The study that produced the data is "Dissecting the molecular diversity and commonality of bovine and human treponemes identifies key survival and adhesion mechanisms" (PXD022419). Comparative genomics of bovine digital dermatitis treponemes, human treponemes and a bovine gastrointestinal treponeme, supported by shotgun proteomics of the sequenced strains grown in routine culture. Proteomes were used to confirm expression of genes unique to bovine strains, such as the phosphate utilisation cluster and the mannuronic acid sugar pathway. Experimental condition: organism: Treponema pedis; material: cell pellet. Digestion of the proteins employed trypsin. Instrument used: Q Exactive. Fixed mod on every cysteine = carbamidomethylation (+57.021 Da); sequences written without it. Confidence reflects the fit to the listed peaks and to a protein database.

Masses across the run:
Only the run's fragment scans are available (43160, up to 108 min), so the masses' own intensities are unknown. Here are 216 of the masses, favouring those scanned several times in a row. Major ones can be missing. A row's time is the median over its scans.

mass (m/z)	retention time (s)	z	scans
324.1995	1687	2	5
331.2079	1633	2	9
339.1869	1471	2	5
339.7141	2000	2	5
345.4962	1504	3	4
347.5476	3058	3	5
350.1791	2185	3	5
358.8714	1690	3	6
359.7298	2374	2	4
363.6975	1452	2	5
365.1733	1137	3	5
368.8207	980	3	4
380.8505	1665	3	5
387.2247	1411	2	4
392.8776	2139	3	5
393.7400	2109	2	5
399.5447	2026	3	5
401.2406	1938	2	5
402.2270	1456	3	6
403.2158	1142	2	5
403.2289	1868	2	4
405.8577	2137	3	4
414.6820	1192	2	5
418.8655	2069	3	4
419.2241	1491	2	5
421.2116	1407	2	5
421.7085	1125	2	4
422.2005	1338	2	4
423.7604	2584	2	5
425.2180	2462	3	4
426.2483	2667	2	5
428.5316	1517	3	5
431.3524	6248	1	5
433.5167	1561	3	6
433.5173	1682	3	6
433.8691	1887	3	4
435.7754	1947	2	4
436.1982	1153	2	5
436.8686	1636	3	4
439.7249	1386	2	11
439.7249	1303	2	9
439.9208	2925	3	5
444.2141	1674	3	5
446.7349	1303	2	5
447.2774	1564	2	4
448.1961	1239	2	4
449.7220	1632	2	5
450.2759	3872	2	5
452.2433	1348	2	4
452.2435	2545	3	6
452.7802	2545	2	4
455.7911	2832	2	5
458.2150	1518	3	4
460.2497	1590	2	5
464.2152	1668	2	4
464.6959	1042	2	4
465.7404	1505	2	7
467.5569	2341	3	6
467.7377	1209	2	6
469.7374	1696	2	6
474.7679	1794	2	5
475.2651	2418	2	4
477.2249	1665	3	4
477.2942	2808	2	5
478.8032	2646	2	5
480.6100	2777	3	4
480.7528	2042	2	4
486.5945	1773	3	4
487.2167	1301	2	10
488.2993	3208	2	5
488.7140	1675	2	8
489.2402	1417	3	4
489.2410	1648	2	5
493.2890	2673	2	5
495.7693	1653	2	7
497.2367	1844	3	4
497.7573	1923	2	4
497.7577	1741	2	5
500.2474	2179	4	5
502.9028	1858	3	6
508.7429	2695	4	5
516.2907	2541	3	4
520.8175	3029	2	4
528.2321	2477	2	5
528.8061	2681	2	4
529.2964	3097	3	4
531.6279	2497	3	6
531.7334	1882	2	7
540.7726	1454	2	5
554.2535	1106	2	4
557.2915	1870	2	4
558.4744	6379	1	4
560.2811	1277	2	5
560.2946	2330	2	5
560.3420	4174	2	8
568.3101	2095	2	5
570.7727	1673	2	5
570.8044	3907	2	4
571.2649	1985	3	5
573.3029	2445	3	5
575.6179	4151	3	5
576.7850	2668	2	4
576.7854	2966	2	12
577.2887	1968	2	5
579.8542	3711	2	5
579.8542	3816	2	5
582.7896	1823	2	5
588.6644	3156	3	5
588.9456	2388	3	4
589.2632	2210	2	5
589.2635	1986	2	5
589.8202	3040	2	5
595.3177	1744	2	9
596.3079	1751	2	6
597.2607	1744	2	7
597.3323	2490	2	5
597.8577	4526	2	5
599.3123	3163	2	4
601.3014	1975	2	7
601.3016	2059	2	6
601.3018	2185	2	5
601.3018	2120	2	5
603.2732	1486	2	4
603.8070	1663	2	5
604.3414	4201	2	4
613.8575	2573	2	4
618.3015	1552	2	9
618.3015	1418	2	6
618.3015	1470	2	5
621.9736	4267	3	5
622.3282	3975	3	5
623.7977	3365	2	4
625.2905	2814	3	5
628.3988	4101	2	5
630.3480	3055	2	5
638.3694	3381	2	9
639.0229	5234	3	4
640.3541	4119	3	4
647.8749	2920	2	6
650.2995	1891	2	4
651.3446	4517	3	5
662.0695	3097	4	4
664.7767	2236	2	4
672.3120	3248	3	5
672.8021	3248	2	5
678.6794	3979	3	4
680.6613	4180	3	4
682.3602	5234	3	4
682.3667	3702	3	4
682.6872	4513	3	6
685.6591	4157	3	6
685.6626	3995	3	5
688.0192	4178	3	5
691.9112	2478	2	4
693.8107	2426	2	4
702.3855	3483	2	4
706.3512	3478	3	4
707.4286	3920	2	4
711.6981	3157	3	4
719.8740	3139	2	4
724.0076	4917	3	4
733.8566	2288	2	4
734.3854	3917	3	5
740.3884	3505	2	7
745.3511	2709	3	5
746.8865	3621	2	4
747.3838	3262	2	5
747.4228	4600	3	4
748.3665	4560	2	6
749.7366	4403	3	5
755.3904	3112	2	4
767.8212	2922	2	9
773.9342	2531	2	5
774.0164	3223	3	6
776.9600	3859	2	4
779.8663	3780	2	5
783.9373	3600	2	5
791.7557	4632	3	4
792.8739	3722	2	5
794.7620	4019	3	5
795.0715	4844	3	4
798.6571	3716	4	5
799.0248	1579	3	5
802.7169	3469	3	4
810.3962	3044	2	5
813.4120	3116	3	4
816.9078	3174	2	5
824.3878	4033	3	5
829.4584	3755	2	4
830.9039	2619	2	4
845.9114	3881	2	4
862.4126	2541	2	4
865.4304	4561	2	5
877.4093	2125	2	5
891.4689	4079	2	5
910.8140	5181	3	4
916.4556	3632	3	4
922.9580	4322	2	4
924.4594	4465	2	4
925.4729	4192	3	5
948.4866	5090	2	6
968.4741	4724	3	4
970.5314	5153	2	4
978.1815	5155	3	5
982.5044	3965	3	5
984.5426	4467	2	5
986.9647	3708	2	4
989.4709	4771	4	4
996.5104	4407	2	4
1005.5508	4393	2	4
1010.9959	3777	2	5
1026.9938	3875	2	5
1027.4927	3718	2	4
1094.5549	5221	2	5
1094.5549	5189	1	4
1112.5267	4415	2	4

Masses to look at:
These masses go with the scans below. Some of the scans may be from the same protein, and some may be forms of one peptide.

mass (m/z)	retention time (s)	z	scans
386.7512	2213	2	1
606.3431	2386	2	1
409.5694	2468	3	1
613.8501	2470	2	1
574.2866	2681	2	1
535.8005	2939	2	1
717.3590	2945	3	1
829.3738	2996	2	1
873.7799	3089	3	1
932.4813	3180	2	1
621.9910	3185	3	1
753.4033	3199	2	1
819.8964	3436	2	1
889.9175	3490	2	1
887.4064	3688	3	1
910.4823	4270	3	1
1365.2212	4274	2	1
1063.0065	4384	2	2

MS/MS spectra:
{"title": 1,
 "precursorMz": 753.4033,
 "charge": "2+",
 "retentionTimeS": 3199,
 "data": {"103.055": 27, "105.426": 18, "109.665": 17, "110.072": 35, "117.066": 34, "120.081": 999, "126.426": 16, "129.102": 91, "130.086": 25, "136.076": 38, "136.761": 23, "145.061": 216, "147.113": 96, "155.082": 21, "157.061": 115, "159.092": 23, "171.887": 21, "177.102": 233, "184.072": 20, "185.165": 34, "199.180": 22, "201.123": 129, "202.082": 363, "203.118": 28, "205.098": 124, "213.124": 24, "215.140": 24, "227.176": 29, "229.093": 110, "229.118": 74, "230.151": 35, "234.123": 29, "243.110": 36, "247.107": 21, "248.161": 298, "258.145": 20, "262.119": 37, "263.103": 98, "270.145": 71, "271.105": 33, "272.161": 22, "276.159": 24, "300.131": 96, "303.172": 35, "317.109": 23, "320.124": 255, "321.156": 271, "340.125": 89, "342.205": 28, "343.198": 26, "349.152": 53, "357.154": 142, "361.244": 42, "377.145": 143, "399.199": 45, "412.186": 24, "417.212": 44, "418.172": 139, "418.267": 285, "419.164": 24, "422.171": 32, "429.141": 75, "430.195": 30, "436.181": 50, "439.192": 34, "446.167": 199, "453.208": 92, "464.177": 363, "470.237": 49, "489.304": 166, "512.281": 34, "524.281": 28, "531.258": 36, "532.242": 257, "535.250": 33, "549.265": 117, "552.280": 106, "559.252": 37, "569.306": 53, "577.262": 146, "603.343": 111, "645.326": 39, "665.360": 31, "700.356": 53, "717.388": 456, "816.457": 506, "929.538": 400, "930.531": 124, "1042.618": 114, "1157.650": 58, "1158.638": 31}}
Call: SGGFDILVNNAGITK (99%)
Source protein: 3-oxoacyl-[acyl-carrier-protein] reductase (TPE_2030, S6A8V8, Treponema pedis)
Peak identities: 117.07 a2, 120.08 immonium F, 129.10 y1-H2O, 130.09 y1-NH3, 145.06 b2, 147.11 y1, 177.10 int GF-CO, 184.07 b3-H2O, 199.18 int IL-CO, 201.12 int DI-CO, 202.08 b3, 205.10 int GF, 215.14 int IT, 227.18 int IL, 229.09 int NN, 229.12 int DI, 230.15 y2-H2O, 243.11 int NAG, 248.16 y2, 262.12 int GGF, 263.10 int FD, 272.16 int GIT, 300.13 int NNA, 320.12 int GFD, 321.16 a4, 343.20 int AGIT, 349.15 b4, 357.15 int NNAG, 361.24 y3, 377.15 int GGFD, 399.20 int VNNA, 418.27 y4, 436.18 a5, 446.17 b5-H2O, 464.18 b5, 489.30 y5, 549.27 a6, 559.25 b6-H2O, 577.26 b6, 603.34 y6, 700.36 y7-NH3, 717.39 y7, 816.46 y8, 929.54 y9, 1042.62 y10, 1157.65 y11

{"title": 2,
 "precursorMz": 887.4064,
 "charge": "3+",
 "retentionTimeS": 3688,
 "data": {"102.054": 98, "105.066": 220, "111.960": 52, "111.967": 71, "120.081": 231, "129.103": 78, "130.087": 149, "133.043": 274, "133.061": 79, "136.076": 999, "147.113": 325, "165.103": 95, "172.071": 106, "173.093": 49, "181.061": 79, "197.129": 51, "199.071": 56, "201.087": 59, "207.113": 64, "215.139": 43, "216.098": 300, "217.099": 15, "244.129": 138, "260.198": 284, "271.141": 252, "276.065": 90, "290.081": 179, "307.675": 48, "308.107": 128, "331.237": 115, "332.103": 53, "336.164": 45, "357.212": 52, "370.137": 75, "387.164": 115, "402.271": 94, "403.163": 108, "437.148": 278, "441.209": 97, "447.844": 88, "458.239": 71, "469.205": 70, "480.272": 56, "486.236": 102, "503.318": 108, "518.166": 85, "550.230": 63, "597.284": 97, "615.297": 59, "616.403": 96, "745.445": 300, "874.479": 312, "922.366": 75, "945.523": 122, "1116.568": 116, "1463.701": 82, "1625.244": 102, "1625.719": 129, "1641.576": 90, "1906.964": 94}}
Call: SQNGVFCEIYADCGNAEELTAAIK (99%)
Source protein: 3-oxoacyl-[acyl-carrier-protein] reductase (TPE_2030, S6A8V8, Treponema pedis)
Peak identities: 102.05 immonium E, 120.08 immonium F, 129.10 y1-H2O, 130.09 y1-NH3, 133.04 immonium C(cam), 136.08 immonium Y, 147.11 y1, 172.07 int NG, 173.09 int TA, 197.13 int LT-H2O, 199.07 b2-NH3, 201.09 int AE, 215.14 int LT, 216.10 b2, 217.10 b2 13C, 244.13 int TAA, 260.20 y2, 271.14 int NGV, 276.07 int DC, 290.08 int CE, 308.11 int FC, 331.24 y3, 332.10 int CGN, 357.21 int LTAA, 370.14 b4-NH3, 387.16 b4, 402.27 y4, 403.16 int CEI, 437.15 int FCE, 458.24 a5, 469.21 b5-NH3, 486.24 b5, 503.32 y5, 550.23 int FCEI, 615.30 b6-H2O, 616.40 y6, 745.45 y7, 874.48 y8, 922.37 b8, 945.52 y9

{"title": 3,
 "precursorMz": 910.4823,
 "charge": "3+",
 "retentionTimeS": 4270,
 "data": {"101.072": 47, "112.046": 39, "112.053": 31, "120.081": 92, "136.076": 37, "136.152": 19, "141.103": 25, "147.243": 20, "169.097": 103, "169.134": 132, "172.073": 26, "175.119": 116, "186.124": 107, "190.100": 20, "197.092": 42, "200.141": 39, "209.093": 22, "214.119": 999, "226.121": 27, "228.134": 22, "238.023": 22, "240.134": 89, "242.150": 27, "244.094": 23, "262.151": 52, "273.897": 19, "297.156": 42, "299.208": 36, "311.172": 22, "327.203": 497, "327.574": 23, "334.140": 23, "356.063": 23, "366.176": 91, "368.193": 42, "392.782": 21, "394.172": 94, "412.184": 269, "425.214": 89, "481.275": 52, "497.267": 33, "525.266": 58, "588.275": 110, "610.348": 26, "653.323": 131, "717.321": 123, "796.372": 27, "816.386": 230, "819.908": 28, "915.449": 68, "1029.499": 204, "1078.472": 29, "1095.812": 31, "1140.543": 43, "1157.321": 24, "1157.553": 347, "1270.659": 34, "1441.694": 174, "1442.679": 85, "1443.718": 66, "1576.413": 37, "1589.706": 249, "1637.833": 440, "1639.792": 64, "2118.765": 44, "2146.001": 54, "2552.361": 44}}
Call: VNILPAAGDIQPVGNIQNVVEYYSR (99%)
Source protein: Small ribosomal subunit protein uS4 (rpsD, S6A7T9, Treponema pedis)
Peak identities: 101.07 immonium Q, 136.08 immonium Y, 141.10 int PA-CO, 169.10 int PA, 172.07 int GN, 175.12 y1, 186.12 a2, 197.09 b2-NH3, 200.14 int NI-CO, 214.12 b2, 226.12 int QP, 228.13 int NI, 240.13 int PAA, 242.15 int IQ, 244.09 int AGD, 262.15 y2, 297.16 int PAAG, 299.21 a3, 327.20 b3, 368.19 int PVGN, 412.18 int PAAGD, 425.21 y3, 481.28 int PVGNI, 525.27 int PAAGDI, 588.28 y4, 717.32 y5, 816.39 y6, 915.45 y7, 1029.50 y8, 1140.54 y9-NH3, 1157.55 y9, 1270.66 y10, 1441.69 y12, 1637.83 y14

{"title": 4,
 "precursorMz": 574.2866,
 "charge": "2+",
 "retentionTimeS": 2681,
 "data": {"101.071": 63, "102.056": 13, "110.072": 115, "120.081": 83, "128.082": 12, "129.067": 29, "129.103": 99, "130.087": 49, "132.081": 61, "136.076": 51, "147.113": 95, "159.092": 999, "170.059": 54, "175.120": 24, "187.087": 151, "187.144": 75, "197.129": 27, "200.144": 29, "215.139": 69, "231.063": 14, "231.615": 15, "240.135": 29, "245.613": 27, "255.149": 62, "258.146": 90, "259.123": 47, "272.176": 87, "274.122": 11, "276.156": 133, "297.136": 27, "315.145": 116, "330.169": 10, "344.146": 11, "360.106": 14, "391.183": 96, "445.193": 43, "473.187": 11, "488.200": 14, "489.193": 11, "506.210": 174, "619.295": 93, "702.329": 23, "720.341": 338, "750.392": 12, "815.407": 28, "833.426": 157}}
Call: GAWLTIDDEK (99%)
Source protein: Small ribosomal subunit protein uS4 (rpsD, S6A7T9, Treponema pedis)
Peak identities: 101.07 a2, 102.06 immonium E, 129.07 b2, 129.10 y1-H2O, 130.09 y1-NH3, 147.11 y1, 159.09 immonium W, 187.14 int LT-CO, 197.13 int LT-H2O, 215.14 int LT, 231.06 int DD, 258.15 y2-H2O, 276.16 y2, 297.14 b3-H2O, 315.15 b3, 330.17 int TID, 344.15 int IDD, 360.11 int DDE, 391.18 y3, 445.19 int TIDD, 473.19 int IDDE, 488.20 y4-H2O, 506.21 y4, 619.30 y5, 702.33 y6-H2O, 720.34 y6, 833.43 y7

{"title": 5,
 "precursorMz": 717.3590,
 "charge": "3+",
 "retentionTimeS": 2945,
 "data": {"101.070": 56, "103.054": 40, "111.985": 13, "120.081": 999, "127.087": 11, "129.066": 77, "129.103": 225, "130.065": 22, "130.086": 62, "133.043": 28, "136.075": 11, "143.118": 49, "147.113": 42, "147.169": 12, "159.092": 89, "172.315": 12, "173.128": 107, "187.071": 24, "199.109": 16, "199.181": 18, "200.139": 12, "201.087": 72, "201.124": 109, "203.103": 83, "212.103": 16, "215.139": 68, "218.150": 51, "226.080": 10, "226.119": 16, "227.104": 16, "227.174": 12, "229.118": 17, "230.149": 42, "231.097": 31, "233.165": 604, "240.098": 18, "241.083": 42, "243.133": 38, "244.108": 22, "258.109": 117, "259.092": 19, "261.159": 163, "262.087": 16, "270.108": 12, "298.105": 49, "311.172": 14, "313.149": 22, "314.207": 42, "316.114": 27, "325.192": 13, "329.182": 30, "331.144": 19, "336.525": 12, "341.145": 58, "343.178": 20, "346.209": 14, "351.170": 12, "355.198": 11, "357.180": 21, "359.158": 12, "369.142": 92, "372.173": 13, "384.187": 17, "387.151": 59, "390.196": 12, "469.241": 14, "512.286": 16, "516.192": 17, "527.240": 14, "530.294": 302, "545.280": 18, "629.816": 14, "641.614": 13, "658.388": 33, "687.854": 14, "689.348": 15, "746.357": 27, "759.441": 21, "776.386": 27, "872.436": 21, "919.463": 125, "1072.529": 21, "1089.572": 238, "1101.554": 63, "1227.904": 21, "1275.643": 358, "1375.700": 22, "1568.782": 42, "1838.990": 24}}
Call: FLEEGAEVWGLCTKPSQAK (99%)
Source protein: 3-oxoacyl-[acyl-carrier-protein] reductase (TPE_2030, S6A8V8, Treponema pedis)
Peak identities: 101.07 immonium Q, 120.08 immonium F, 129.07 int GA, 129.10 y1-H2O, 130.09 y1-NH3, 133.04 immonium C(cam), 147.11 y1, 159.09 immonium W, 187.07 int EG, 200.14 y2-H2O, 201.09 int AE, 201.12 y2-NH3, 215.14 int LE-CO, 218.15 y2, 229.12 int EV, 230.15 int TK, 231.10 int EE-CO, 233.17 a2, 240.10 int EGA-H2O, 241.08 int EE-H2O, 243.13 int LE, 244.11 int WG, 258.11 int EGA, 259.09 int EE, 261.16 b2, 262.09 int CT, 298.11 int EEG-H2O, 313.15 int PSQ, 316.11 int EEG, 329.18 y3-NH3, 331.14 int GLC, 343.18 int VWG, 346.21 y3, 372.17 int LEE, 384.19 int PSQA, 387.15 int EEGA, 390.20 b3, 512.29 y5-H2O, 530.29 y5, 545.28 y10(2+), 629.82 y11-NH3(2+), 658.39 y6, 687.85 y12(2+), 759.44 y7, 872.44 y16-NH3(2+), 919.46 y8, 1072.53 y10-NH3, 1089.57 y10, 1275.64 y11

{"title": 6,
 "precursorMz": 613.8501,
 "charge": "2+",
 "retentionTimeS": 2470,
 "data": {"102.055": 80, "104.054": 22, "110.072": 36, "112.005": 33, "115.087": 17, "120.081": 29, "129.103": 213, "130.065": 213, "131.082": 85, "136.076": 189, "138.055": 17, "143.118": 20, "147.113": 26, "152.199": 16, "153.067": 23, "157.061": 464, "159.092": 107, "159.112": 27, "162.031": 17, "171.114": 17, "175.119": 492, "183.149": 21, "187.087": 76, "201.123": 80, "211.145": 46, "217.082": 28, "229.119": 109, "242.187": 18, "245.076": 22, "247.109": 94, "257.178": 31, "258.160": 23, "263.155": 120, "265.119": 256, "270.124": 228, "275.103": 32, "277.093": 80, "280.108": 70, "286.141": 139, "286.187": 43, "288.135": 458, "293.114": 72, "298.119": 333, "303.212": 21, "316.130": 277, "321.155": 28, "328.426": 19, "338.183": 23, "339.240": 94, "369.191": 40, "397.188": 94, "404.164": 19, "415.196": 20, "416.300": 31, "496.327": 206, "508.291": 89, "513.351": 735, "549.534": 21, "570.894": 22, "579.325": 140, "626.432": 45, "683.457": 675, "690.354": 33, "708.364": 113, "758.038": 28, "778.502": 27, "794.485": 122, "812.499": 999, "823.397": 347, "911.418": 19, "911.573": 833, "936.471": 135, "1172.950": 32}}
Call: EWVEGIPLKR (99%)
Source protein: 3-oxoacyl-[acyl-carrier-protein] reductase (TPE_2030, S6A8V8, Treponema pedis)
Peak identities: 102.06 a1, 143.12 int GI-CO, 159.09 immonium W, 171.11 int GI, 175.12 y1, 183.15 int IP-CO, 201.12 int VE-CO, 211.15 int IP, 229.12 int VE, 242.19 int LK, 286.14 int VEG, 286.19 y2-NH3, 288.14 a2, 298.12 b2-H2O, 303.21 y2, 316.13 b2, 339.24 int PLK, 397.19 b3-H2O, 415.20 b3, 416.30 y3, 496.33 y4-NH3, 513.35 y4, 626.43 y5, 683.46 y6, 794.49 y7-H2O, 812.50 y7, 911.57 y8
Probable second peptide in the scan: EYIDEAGLYR, charge 2, m/z 614.80; its peaks: 293.11 b2, 338.18 y2, 508.29 y4, 579.33 y5, 708.36 y6, 823.40 y7

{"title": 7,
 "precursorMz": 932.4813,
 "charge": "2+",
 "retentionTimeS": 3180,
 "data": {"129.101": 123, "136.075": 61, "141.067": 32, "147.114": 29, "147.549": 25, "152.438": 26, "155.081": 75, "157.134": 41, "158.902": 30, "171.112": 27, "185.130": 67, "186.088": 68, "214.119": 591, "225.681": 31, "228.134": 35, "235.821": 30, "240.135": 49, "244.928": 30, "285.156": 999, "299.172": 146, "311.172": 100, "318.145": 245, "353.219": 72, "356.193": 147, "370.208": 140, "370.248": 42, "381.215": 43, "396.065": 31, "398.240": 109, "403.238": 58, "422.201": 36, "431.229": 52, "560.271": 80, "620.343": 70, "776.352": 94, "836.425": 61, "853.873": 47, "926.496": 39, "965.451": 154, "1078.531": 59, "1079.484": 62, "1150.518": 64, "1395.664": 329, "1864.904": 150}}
Call: VNAIAPGYIETDMTAAVK (99%)
Source protein: 3-oxoacyl-[acyl-carrier-protein] reductase (TPE_2030, S6A8V8, Treponema pedis)
Peak identities: 129.10 y1-H2O, 136.08 immonium Y, 147.11 y1, 155.08 int PG, 157.13 int AI-CO, 171.11 int AV, 185.13 int AI, 186.09 int NA, 214.12 b2, 285.16 b3, 299.17 int NAI, 318.15 int PGY, 353.22 int AIAP, 370.21 int NAIA, 370.25 y4-H2O, 381.22 b4-NH3, 398.24 b4, 431.23 int PGYI, 560.27 int PGYIE, 620.34 y6, 836.43 y8, 965.45 y9, 1078.53 y10, 1395.66 y13

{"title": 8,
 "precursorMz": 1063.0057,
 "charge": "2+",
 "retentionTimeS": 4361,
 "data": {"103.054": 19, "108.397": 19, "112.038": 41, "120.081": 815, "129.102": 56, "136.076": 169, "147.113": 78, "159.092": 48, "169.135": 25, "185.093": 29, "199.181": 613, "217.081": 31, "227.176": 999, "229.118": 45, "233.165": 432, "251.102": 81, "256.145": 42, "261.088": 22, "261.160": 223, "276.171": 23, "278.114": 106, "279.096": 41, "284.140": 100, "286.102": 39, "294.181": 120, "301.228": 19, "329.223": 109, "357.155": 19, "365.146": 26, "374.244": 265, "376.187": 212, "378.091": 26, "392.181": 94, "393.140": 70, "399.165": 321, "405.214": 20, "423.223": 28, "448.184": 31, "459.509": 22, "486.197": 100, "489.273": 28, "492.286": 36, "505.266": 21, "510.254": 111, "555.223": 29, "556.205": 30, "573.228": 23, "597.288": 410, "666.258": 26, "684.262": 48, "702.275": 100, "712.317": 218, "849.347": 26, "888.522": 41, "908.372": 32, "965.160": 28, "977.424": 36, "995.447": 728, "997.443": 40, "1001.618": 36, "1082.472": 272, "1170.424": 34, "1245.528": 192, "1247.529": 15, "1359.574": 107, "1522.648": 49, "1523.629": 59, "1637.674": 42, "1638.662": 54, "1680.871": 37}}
Call: LLFIDYNYSPWDSSEFK via the M+1 peak (90%)
Source protein: V-type ATP synthase alpha chain (atpA, S6A0N7, Treponema pedis)
Peak identities: 120.08 immonium F, 129.10 y1-H2O, 136.08 immonium Y, 147.11 y1, 159.09 immonium W, 185.09 int SP, 199.18 a2, 217.08 int SE, 227.18 b2, 229.12 int ID, 233.17 int LF-CO, 251.10 int YS, 256.15 int PW-CO, 261.16 int LF, 276.17 y2-H2O, 278.11 int YN, 279.10 int DY, 284.14 int PW, 294.18 y2, 365.15 int NYS, 374.24 b3, 376.19 int FID, 392.18 int IDY, 393.14 int DYN, 399.17 int PWD, 405.21 y3-H2O, 423.22 y3, 486.20 int SPWD, 489.27 int LFID, 510.25 y4, 556.21 int DYNY, 573.23 int PWDSS, 597.29 y5, 702.28 int PWDSSE, 712.32 y6, 977.42 y8-H2O, 995.45 y8, 997.44 y16-NH3(2+), 1082.47 y9, 1245.53 y10, 1359.57 y11, 1522.65 y12, 1637.67 y13

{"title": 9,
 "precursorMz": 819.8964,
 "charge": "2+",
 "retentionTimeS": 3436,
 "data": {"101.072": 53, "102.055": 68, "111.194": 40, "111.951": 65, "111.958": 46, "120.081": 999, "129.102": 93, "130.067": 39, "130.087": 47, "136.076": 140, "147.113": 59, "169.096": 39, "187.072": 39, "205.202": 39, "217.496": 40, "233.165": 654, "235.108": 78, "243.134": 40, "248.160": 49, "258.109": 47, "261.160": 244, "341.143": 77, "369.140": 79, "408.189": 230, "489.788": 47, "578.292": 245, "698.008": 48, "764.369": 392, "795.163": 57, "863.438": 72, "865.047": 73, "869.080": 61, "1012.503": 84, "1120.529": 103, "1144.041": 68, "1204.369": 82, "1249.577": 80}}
Relative to scan 5, the neutral mass is about 511.28 Da lighter. Recurring here: scan 5's b2 and y1. Shifted by that mass: that scan's y7 to 248.16 (y2 here), y8 to 408.19 (y3 here), y10 to 578.29 (y5 here), y11 to 764.37 (y6 here).
Call: FLEEGAEVWGLCTK (99%)
Source protein: 3-oxoacyl-[acyl-carrier-protein] reductase (TPE_2030, S6A8V8, Treponema pedis)
Peak identities: 102.06 immonium E, 120.08 immonium F, 129.10 y1-H2O, 130.09 y1-NH3, 147.11 y1, 187.07 int EG, 233.17 a2, 243.13 int LE, 248.16 y2, 261.16 b2, 408.19 y3, 578.29 y5, 764.37 y6, 863.44 y7, 1120.53 y10, 1249.58 y11

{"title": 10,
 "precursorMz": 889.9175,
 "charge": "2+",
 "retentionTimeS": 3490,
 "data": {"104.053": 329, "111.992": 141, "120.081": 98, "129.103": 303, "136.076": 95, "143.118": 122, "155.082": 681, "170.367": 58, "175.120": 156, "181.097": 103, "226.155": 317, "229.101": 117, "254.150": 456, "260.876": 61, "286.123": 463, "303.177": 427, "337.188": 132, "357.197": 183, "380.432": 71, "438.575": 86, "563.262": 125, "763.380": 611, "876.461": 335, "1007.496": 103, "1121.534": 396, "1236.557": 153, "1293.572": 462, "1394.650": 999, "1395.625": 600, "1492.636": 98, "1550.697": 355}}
Call: MPGVTGDNMISLMEQR (99%)
Source protein: Small ribosomal subunit protein uS4 (rpsD, S6A7T9, Treponema pedis)
Peak identities: 104.05 immonium M, 155.08 int PG, 175.12 y1, 229.10 b2, 254.15 int PGV, 286.12 b3, 303.18 y2, 563.26 y4, 763.38 y6, 876.46 y7, 1007.50 y8, 1121.53 y9, 1236.56 y10, 1293.57 y11, 1394.65 y12

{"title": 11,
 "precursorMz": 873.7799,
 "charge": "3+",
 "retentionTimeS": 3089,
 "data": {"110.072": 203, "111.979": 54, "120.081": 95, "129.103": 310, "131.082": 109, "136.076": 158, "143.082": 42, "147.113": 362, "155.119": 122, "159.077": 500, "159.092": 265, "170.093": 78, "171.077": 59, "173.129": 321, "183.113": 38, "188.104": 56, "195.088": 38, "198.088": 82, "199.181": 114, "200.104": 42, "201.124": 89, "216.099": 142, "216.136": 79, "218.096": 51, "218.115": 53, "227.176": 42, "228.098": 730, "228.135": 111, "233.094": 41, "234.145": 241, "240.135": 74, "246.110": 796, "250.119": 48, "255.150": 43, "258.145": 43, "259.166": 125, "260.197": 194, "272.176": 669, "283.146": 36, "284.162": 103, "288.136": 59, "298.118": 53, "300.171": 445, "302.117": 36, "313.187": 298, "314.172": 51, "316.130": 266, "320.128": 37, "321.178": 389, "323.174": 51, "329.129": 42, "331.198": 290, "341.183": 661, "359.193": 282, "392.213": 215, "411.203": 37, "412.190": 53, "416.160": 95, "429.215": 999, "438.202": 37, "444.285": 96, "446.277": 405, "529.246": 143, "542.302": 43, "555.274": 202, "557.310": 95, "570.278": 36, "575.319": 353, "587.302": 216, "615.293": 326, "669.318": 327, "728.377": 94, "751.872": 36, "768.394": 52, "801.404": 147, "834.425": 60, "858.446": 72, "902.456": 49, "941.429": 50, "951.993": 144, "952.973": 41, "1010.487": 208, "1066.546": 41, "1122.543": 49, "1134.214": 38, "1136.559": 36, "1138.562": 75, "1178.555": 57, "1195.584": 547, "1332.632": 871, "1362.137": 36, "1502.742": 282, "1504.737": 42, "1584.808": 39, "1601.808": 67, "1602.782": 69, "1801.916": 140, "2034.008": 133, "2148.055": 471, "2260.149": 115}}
Call: TGSIINMTSIVGLHGQGGQVNYASSK (99%)
Source protein: 3-oxoacyl-[acyl-carrier-protein] reductase (TPE_2030, S6A8V8, Treponema pedis)
Peak identities: 110.07 immonium H, 129.10 y1-H2O, 131.08 a2, 136.08 immonium Y, 147.11 y1, 159.08 b2, 173.13 int SI-CO, 183.11 int SI-H2O, 195.09 int HG, 199.18 int II-CO, 201.12 int SI, 216.14 y2-H2O, 218.12 a3, 227.18 int II, 228.10 b3-H2O, 228.14 int IN, 233.09 int MT, 234.15 y2, 240.14 int GSI-H2O, 246.11 b3, 258.15 int GSI, 302.12 int MTS-H2O, 320.13 int MTS, 321.18 y3, 331.20 a4, 341.18 b4-H2O, 359.19 b4, 392.21 y4, 555.27 y5, 669.32 y6, 751.87 y15(2+), 768.39 y7, 801.40 y16(2+), 951.99 y19(2+), 1010.49 y10, 1122.54 y22-NH3(2+), 1138.56 y11, 1178.56 y12-NH3, 1195.58 y12, 1332.63 y13, 1502.74 y15, 1584.81 y16-NH3, 1601.81 y16, 1801.92 y18, 2034.01 y20, 2148.06 y21

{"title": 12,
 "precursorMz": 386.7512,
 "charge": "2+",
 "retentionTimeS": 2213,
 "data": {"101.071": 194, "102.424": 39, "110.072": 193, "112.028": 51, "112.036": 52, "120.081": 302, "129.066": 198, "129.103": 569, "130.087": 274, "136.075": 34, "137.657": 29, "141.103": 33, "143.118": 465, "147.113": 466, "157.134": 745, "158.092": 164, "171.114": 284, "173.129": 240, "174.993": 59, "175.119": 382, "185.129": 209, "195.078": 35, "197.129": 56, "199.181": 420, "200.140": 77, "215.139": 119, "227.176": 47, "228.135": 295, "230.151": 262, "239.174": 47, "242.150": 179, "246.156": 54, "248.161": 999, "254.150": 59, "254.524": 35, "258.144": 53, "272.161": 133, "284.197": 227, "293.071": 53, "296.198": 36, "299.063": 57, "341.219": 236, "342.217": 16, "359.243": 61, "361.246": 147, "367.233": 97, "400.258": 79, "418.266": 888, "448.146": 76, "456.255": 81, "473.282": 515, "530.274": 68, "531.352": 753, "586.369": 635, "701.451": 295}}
Call: AGLIGLTK (99%)
Source protein: 3-oxoacyl-[acyl-carrier-protein] reductase (TPE_2030, S6A8V8, Treponema pedis)
Peak identities: 101.07 a2, 129.07 b2, 129.10 y1-H2O, 130.09 y1-NH3, 147.11 y1, 230.15 y2-H2O, 242.15 b3, 248.16 y2, 254.15 int GLT-H2O, 272.16 int GLT, 284.20 int GLI, 341.22 int GLIG, 361.25 y3, 400.26 y4-H2O, 418.27 y4, 531.35 y5, 701.45 y7

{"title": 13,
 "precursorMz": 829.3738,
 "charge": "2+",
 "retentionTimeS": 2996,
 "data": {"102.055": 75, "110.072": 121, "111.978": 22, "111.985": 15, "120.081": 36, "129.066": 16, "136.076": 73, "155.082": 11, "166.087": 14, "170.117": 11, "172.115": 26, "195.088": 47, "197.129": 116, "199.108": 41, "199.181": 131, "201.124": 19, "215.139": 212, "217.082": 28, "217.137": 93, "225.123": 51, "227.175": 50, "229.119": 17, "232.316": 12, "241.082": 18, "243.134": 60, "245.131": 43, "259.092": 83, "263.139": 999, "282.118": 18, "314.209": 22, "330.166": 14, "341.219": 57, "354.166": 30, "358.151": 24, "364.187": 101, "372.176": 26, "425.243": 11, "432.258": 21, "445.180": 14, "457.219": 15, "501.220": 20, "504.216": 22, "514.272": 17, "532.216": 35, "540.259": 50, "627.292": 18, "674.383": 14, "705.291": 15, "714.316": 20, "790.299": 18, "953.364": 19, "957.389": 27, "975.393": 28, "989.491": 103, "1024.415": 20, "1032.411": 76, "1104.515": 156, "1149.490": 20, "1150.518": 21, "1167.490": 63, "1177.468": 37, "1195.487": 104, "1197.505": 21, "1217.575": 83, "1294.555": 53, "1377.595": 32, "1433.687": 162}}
Call: EIEEYSSHGYVTPF (99%)
Source protein: Uracil phosphoribosyltransferase (upp, A0A0B7GS01, Treponema phagedenis)
Peak identities: 102.06 a1, 110.07 immonium H, 120.08 immonium F, 136.08 immonium Y, 166.09 y1, 195.09 int HG, 199.11 int TP, 201.12 int VT, 215.14 a2, 225.12 b2-H2O, 241.08 int EE-H2O, 243.13 b2, 259.09 int EE, 263.14 y2, 282.12 int SHG, 354.17 b3-H2O, 358.15 int HGY, 364.19 y3, 372.18 b3, 445.18 int SHGY, 457.22 int HGYV, 501.22 b4, 957.39 b8-H2O, 1167.49 a10, 1177.47 b10-H2O, 1195.49 b10, 1294.56 b11, 1377.60 b12-H2O

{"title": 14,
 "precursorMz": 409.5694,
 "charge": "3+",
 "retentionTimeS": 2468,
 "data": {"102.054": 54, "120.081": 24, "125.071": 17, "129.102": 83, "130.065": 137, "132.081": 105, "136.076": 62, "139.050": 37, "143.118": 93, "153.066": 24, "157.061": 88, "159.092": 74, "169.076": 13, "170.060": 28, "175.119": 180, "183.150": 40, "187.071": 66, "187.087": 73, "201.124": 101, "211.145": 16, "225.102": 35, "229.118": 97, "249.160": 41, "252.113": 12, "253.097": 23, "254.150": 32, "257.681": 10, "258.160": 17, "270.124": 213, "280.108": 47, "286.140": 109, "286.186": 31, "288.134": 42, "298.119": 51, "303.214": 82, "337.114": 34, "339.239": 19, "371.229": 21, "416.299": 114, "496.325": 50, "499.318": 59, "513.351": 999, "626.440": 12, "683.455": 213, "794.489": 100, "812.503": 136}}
Same neutral mass as scan 6, at another charge and at about the same time. The peaks in common include scan 6's y1, y2, y3, y4, y5, y6 and y7.
Call: EWVEGIPLKR (99%)
Source protein: 3-oxoacyl-[acyl-carrier-protein] reductase (TPE_2030, S6A8V8, Treponema pedis)
Peak identities: 102.05 a1, 159.09 immonium W, 175.12 y1, 183.15 int IP-CO, 187.07 int EG, 201.12 int VE-CO, 211.15 int IP, 229.12 int VE, 286.14 int VEG, 286.19 y2-NH3, 288.13 a2, 298.12 b2-H2O, 303.21 y2, 339.24 int PLK, 416.30 y3, 496.33 y4-NH3, 513.35 y4, 626.44 y5, 683.46 y6, 794.49 y7-H2O, 812.50 y7

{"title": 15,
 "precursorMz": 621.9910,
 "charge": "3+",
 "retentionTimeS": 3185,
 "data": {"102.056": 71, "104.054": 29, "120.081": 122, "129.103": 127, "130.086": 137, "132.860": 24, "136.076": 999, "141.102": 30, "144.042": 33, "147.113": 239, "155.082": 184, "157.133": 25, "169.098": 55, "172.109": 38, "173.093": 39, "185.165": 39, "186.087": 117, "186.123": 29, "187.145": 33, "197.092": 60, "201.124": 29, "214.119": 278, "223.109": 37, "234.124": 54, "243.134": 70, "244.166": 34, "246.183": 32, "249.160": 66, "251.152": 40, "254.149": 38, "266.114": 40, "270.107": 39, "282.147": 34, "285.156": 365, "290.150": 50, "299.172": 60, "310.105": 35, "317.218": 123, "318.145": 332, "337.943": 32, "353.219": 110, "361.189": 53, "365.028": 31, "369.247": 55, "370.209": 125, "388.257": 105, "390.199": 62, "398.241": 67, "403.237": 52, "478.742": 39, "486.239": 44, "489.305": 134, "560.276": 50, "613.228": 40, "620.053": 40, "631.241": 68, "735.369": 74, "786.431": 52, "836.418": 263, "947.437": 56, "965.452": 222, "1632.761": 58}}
Same neutral mass as scan 7, in a different charge state and at about the same time. Recurring here: that scan's b2, b3, b4, y1, y8 and y9.
Call: VNAIAPGYIETDMTAAVK (99%)
Source protein: 3-oxoacyl-[acyl-carrier-protein] reductase (TPE_2030, S6A8V8, Treponema pedis)
Peak identities: 102.06 immonium E, 104.05 immonium M, 129.10 y1-H2O, 130.09 y1-NH3, 136.08 immonium Y, 141.10 int AP-CO, 147.11 y1, 155.08 int PG, 169.10 int AP, 173.09 int TA, 186.09 int NA, 186.12 a2, 197.09 b2-NH3, 214.12 b2, 243.13 int IE, 246.18 y2, 285.16 b3, 299.17 int NAI, 317.22 y3, 318.15 int PGY, 353.22 int AIAP, 370.21 int NAIA, 388.26 y4, 398.24 b4, 489.31 y5, 560.28 int PGYIE, 735.37 y7, 836.42 y8, 965.45 y9

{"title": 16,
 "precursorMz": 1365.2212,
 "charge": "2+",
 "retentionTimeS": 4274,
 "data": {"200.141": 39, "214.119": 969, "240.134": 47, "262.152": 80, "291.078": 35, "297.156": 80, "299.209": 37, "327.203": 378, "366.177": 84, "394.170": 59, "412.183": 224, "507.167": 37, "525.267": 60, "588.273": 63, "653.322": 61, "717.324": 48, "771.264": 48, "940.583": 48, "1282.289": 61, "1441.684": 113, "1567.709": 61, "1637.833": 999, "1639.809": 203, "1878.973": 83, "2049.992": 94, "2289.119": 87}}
The same neutral mass as scan 3, at another charge and at about the same time. Shared peaks include that scan's b2, b3, y2, y4, y5 and y14.
Call: VNILPAAGDIQPVGNIQNVVEYYSR (90%)
Source protein: Small ribosomal subunit protein uS4 (rpsD, S6A7T9, Treponema pedis)
Peak identities: 214.12 b2, 240.13 int PAA, 262.15 y2, 297.16 int PAAG, 299.21 a3, 327.20 b3, 412.18 int PAAGD, 525.27 int PAAGDI, 588.27 y4, 717.32 y5, 1637.83 y14, 1878.97 y16

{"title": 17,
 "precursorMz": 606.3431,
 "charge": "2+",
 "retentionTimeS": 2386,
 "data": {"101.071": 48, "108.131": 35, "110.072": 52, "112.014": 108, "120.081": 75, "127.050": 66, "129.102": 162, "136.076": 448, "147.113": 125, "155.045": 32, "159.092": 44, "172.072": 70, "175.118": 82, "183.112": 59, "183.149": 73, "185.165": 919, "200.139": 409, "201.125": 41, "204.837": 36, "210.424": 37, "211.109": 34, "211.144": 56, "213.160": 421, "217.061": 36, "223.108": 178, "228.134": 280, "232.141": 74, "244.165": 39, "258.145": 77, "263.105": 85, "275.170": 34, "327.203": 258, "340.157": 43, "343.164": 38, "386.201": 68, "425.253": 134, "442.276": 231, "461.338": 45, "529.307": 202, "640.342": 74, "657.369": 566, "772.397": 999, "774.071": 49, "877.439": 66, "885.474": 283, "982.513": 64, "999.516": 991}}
Call: VINIDQSPIGR (99%)
Source protein: UvrABC system protein A (uvrA, A0A0B7GW84, Treponema phagedenis)
Peak identities: 101.07 immonium Q, 175.12 y1, 183.15 int PI-CO, 185.17 a2, 200.14 int IN-CO, 211.14 int PI, 213.16 b2, 228.13 int IN, 232.14 y2, 327.20 b3, 343.16 int NID, 425.25 y4-NH3, 442.28 y4, 529.31 y5, 640.34 y6-NH3, 657.37 y6, 772.40 y7, 885.47 y8, 982.51 y9-NH3, 999.52 y9

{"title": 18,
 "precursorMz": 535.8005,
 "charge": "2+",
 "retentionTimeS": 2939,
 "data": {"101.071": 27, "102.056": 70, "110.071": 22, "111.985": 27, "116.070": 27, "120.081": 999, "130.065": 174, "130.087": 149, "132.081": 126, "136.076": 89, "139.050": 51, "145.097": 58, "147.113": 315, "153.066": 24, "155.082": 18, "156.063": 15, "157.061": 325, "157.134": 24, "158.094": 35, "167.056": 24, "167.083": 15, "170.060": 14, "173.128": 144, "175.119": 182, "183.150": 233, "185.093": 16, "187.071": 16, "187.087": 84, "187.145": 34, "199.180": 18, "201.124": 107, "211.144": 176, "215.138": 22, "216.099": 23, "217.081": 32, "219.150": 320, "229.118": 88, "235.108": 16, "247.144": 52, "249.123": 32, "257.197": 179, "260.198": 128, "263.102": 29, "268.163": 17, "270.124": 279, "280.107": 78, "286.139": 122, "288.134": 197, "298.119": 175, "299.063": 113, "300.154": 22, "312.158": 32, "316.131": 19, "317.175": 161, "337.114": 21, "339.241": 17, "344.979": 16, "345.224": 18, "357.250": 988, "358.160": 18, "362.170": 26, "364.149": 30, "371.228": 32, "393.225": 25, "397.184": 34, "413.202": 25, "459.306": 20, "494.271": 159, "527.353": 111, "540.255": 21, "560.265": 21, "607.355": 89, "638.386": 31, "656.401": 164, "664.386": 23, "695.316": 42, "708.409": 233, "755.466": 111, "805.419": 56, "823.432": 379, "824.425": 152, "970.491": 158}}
Against scan 6, the neutral mass is about 156.10 Da lighter. The peaks in common include that scan's b2. Shifted by that mass: scan 6's y2 to 147.11 (y1 here), y3 to 260.20 (y2 here), y4 to 357.25 (y3 here), y6 to 527.35 (y5 here), y7 to 656.40 (y6 here).
Call: EWVEGIPLK (99%)
Source protein: 3-oxoacyl-[acyl-carrier-protein] reductase (TPE_2030, S6A8V8, Treponema pedis)
Peak identities: 102.06 a1, 130.09 y1-NH3, 147.11 y1, 260.20 y2, 286.14 int VEG, 288.13 a2, 298.12 b2-H2O, 300.15 int EGI, 316.13 b2, 339.24 y3-H2O, 357.25 y3, 397.18 b3-H2O, 527.35 y5, 638.39 y6-H2O, 656.40 y6, 755.47 y7

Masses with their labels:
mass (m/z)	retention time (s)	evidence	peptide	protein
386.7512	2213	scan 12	AGLIGLTK	3-oxoacyl-[acyl-carrier-protein] reductase (S6A8V8)
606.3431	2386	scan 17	VINIDQSPIGR	uvrA
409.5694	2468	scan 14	EWVEGIPLKR	3-oxoacyl-[acyl-carrier-protein] reductase (S6A8V8)
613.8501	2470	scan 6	EWVEGIPLKR	3-oxoacyl-[acyl-carrier-protein] reductase (S6A8V8)
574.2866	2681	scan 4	GAWLTIDDEK	rpsD
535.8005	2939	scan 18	EWVEGIPLK	3-oxoacyl-[acyl-carrier-protein] reductase (S6A8V8)
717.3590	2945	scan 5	FLEEGAEVWGLCTKPSQAK	3-oxoacyl-[acyl-carrier-protein] reductase (S6A8V8)
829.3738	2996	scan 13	EIEEYSSHGYVTPF	upp
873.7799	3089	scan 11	TGSIINMTSIVGLHGQGGQVNYASSK	3-oxoacyl-[acyl-carrier-protein] reductase (S6A8V8)
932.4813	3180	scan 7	VNAIAPGYIETDMTAAVK	3-oxoacyl-[acyl-carrier-protein] reductase (S6A8V8)
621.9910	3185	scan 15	VNAIAPGYIETDMTAAVK	3-oxoacyl-[acyl-carrier-protein] reductase (S6A8V8)
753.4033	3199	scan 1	SGGFDILVNNAGITK	3-oxoacyl-[acyl-carrier-protein] reductase (S6A8V8)
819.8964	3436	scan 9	FLEEGAEVWGLCTK	3-oxoacyl-[acyl-carrier-protein] reductase (S6A8V8)
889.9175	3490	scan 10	MPGVTGDNMISLMEQR	rpsD
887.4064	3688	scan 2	SQNGVFCEIYADCGNAEELTAAIK	3-oxoacyl-[acyl-carrier-protein] reductase (S6A8V8)
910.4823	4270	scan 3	VNILPAAGDIQPVGNIQNVVEYYSR	rpsD
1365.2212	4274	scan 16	VNILPAAGDIQPVGNIQNVVEYYSR	rpsD
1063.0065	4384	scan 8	LLFIDYNYSPWDSSEFK via the M+1 peak	atpA

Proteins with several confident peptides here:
- Scans 1, 2, 5, 6, 7, 9, 11, 12, 14, 15 and 18: 9 peptides of 3-oxoacyl-[acyl-carrier-protein] reductase (TPE_2030, S6A8V8, Treponema pedis). These scans cover residues 25-43, 52-75, 81-95, 134-167, 180-197 and 203-212 of its 247 residues.
- Scans 3, 4, 10 and 16: 3 peptides of Small ribosomal subunit protein uS4 (rpsD, S6A7T9, Treponema pedis). These scans cover residues 81-96, 166-175 and 180-204 of its 206 residues.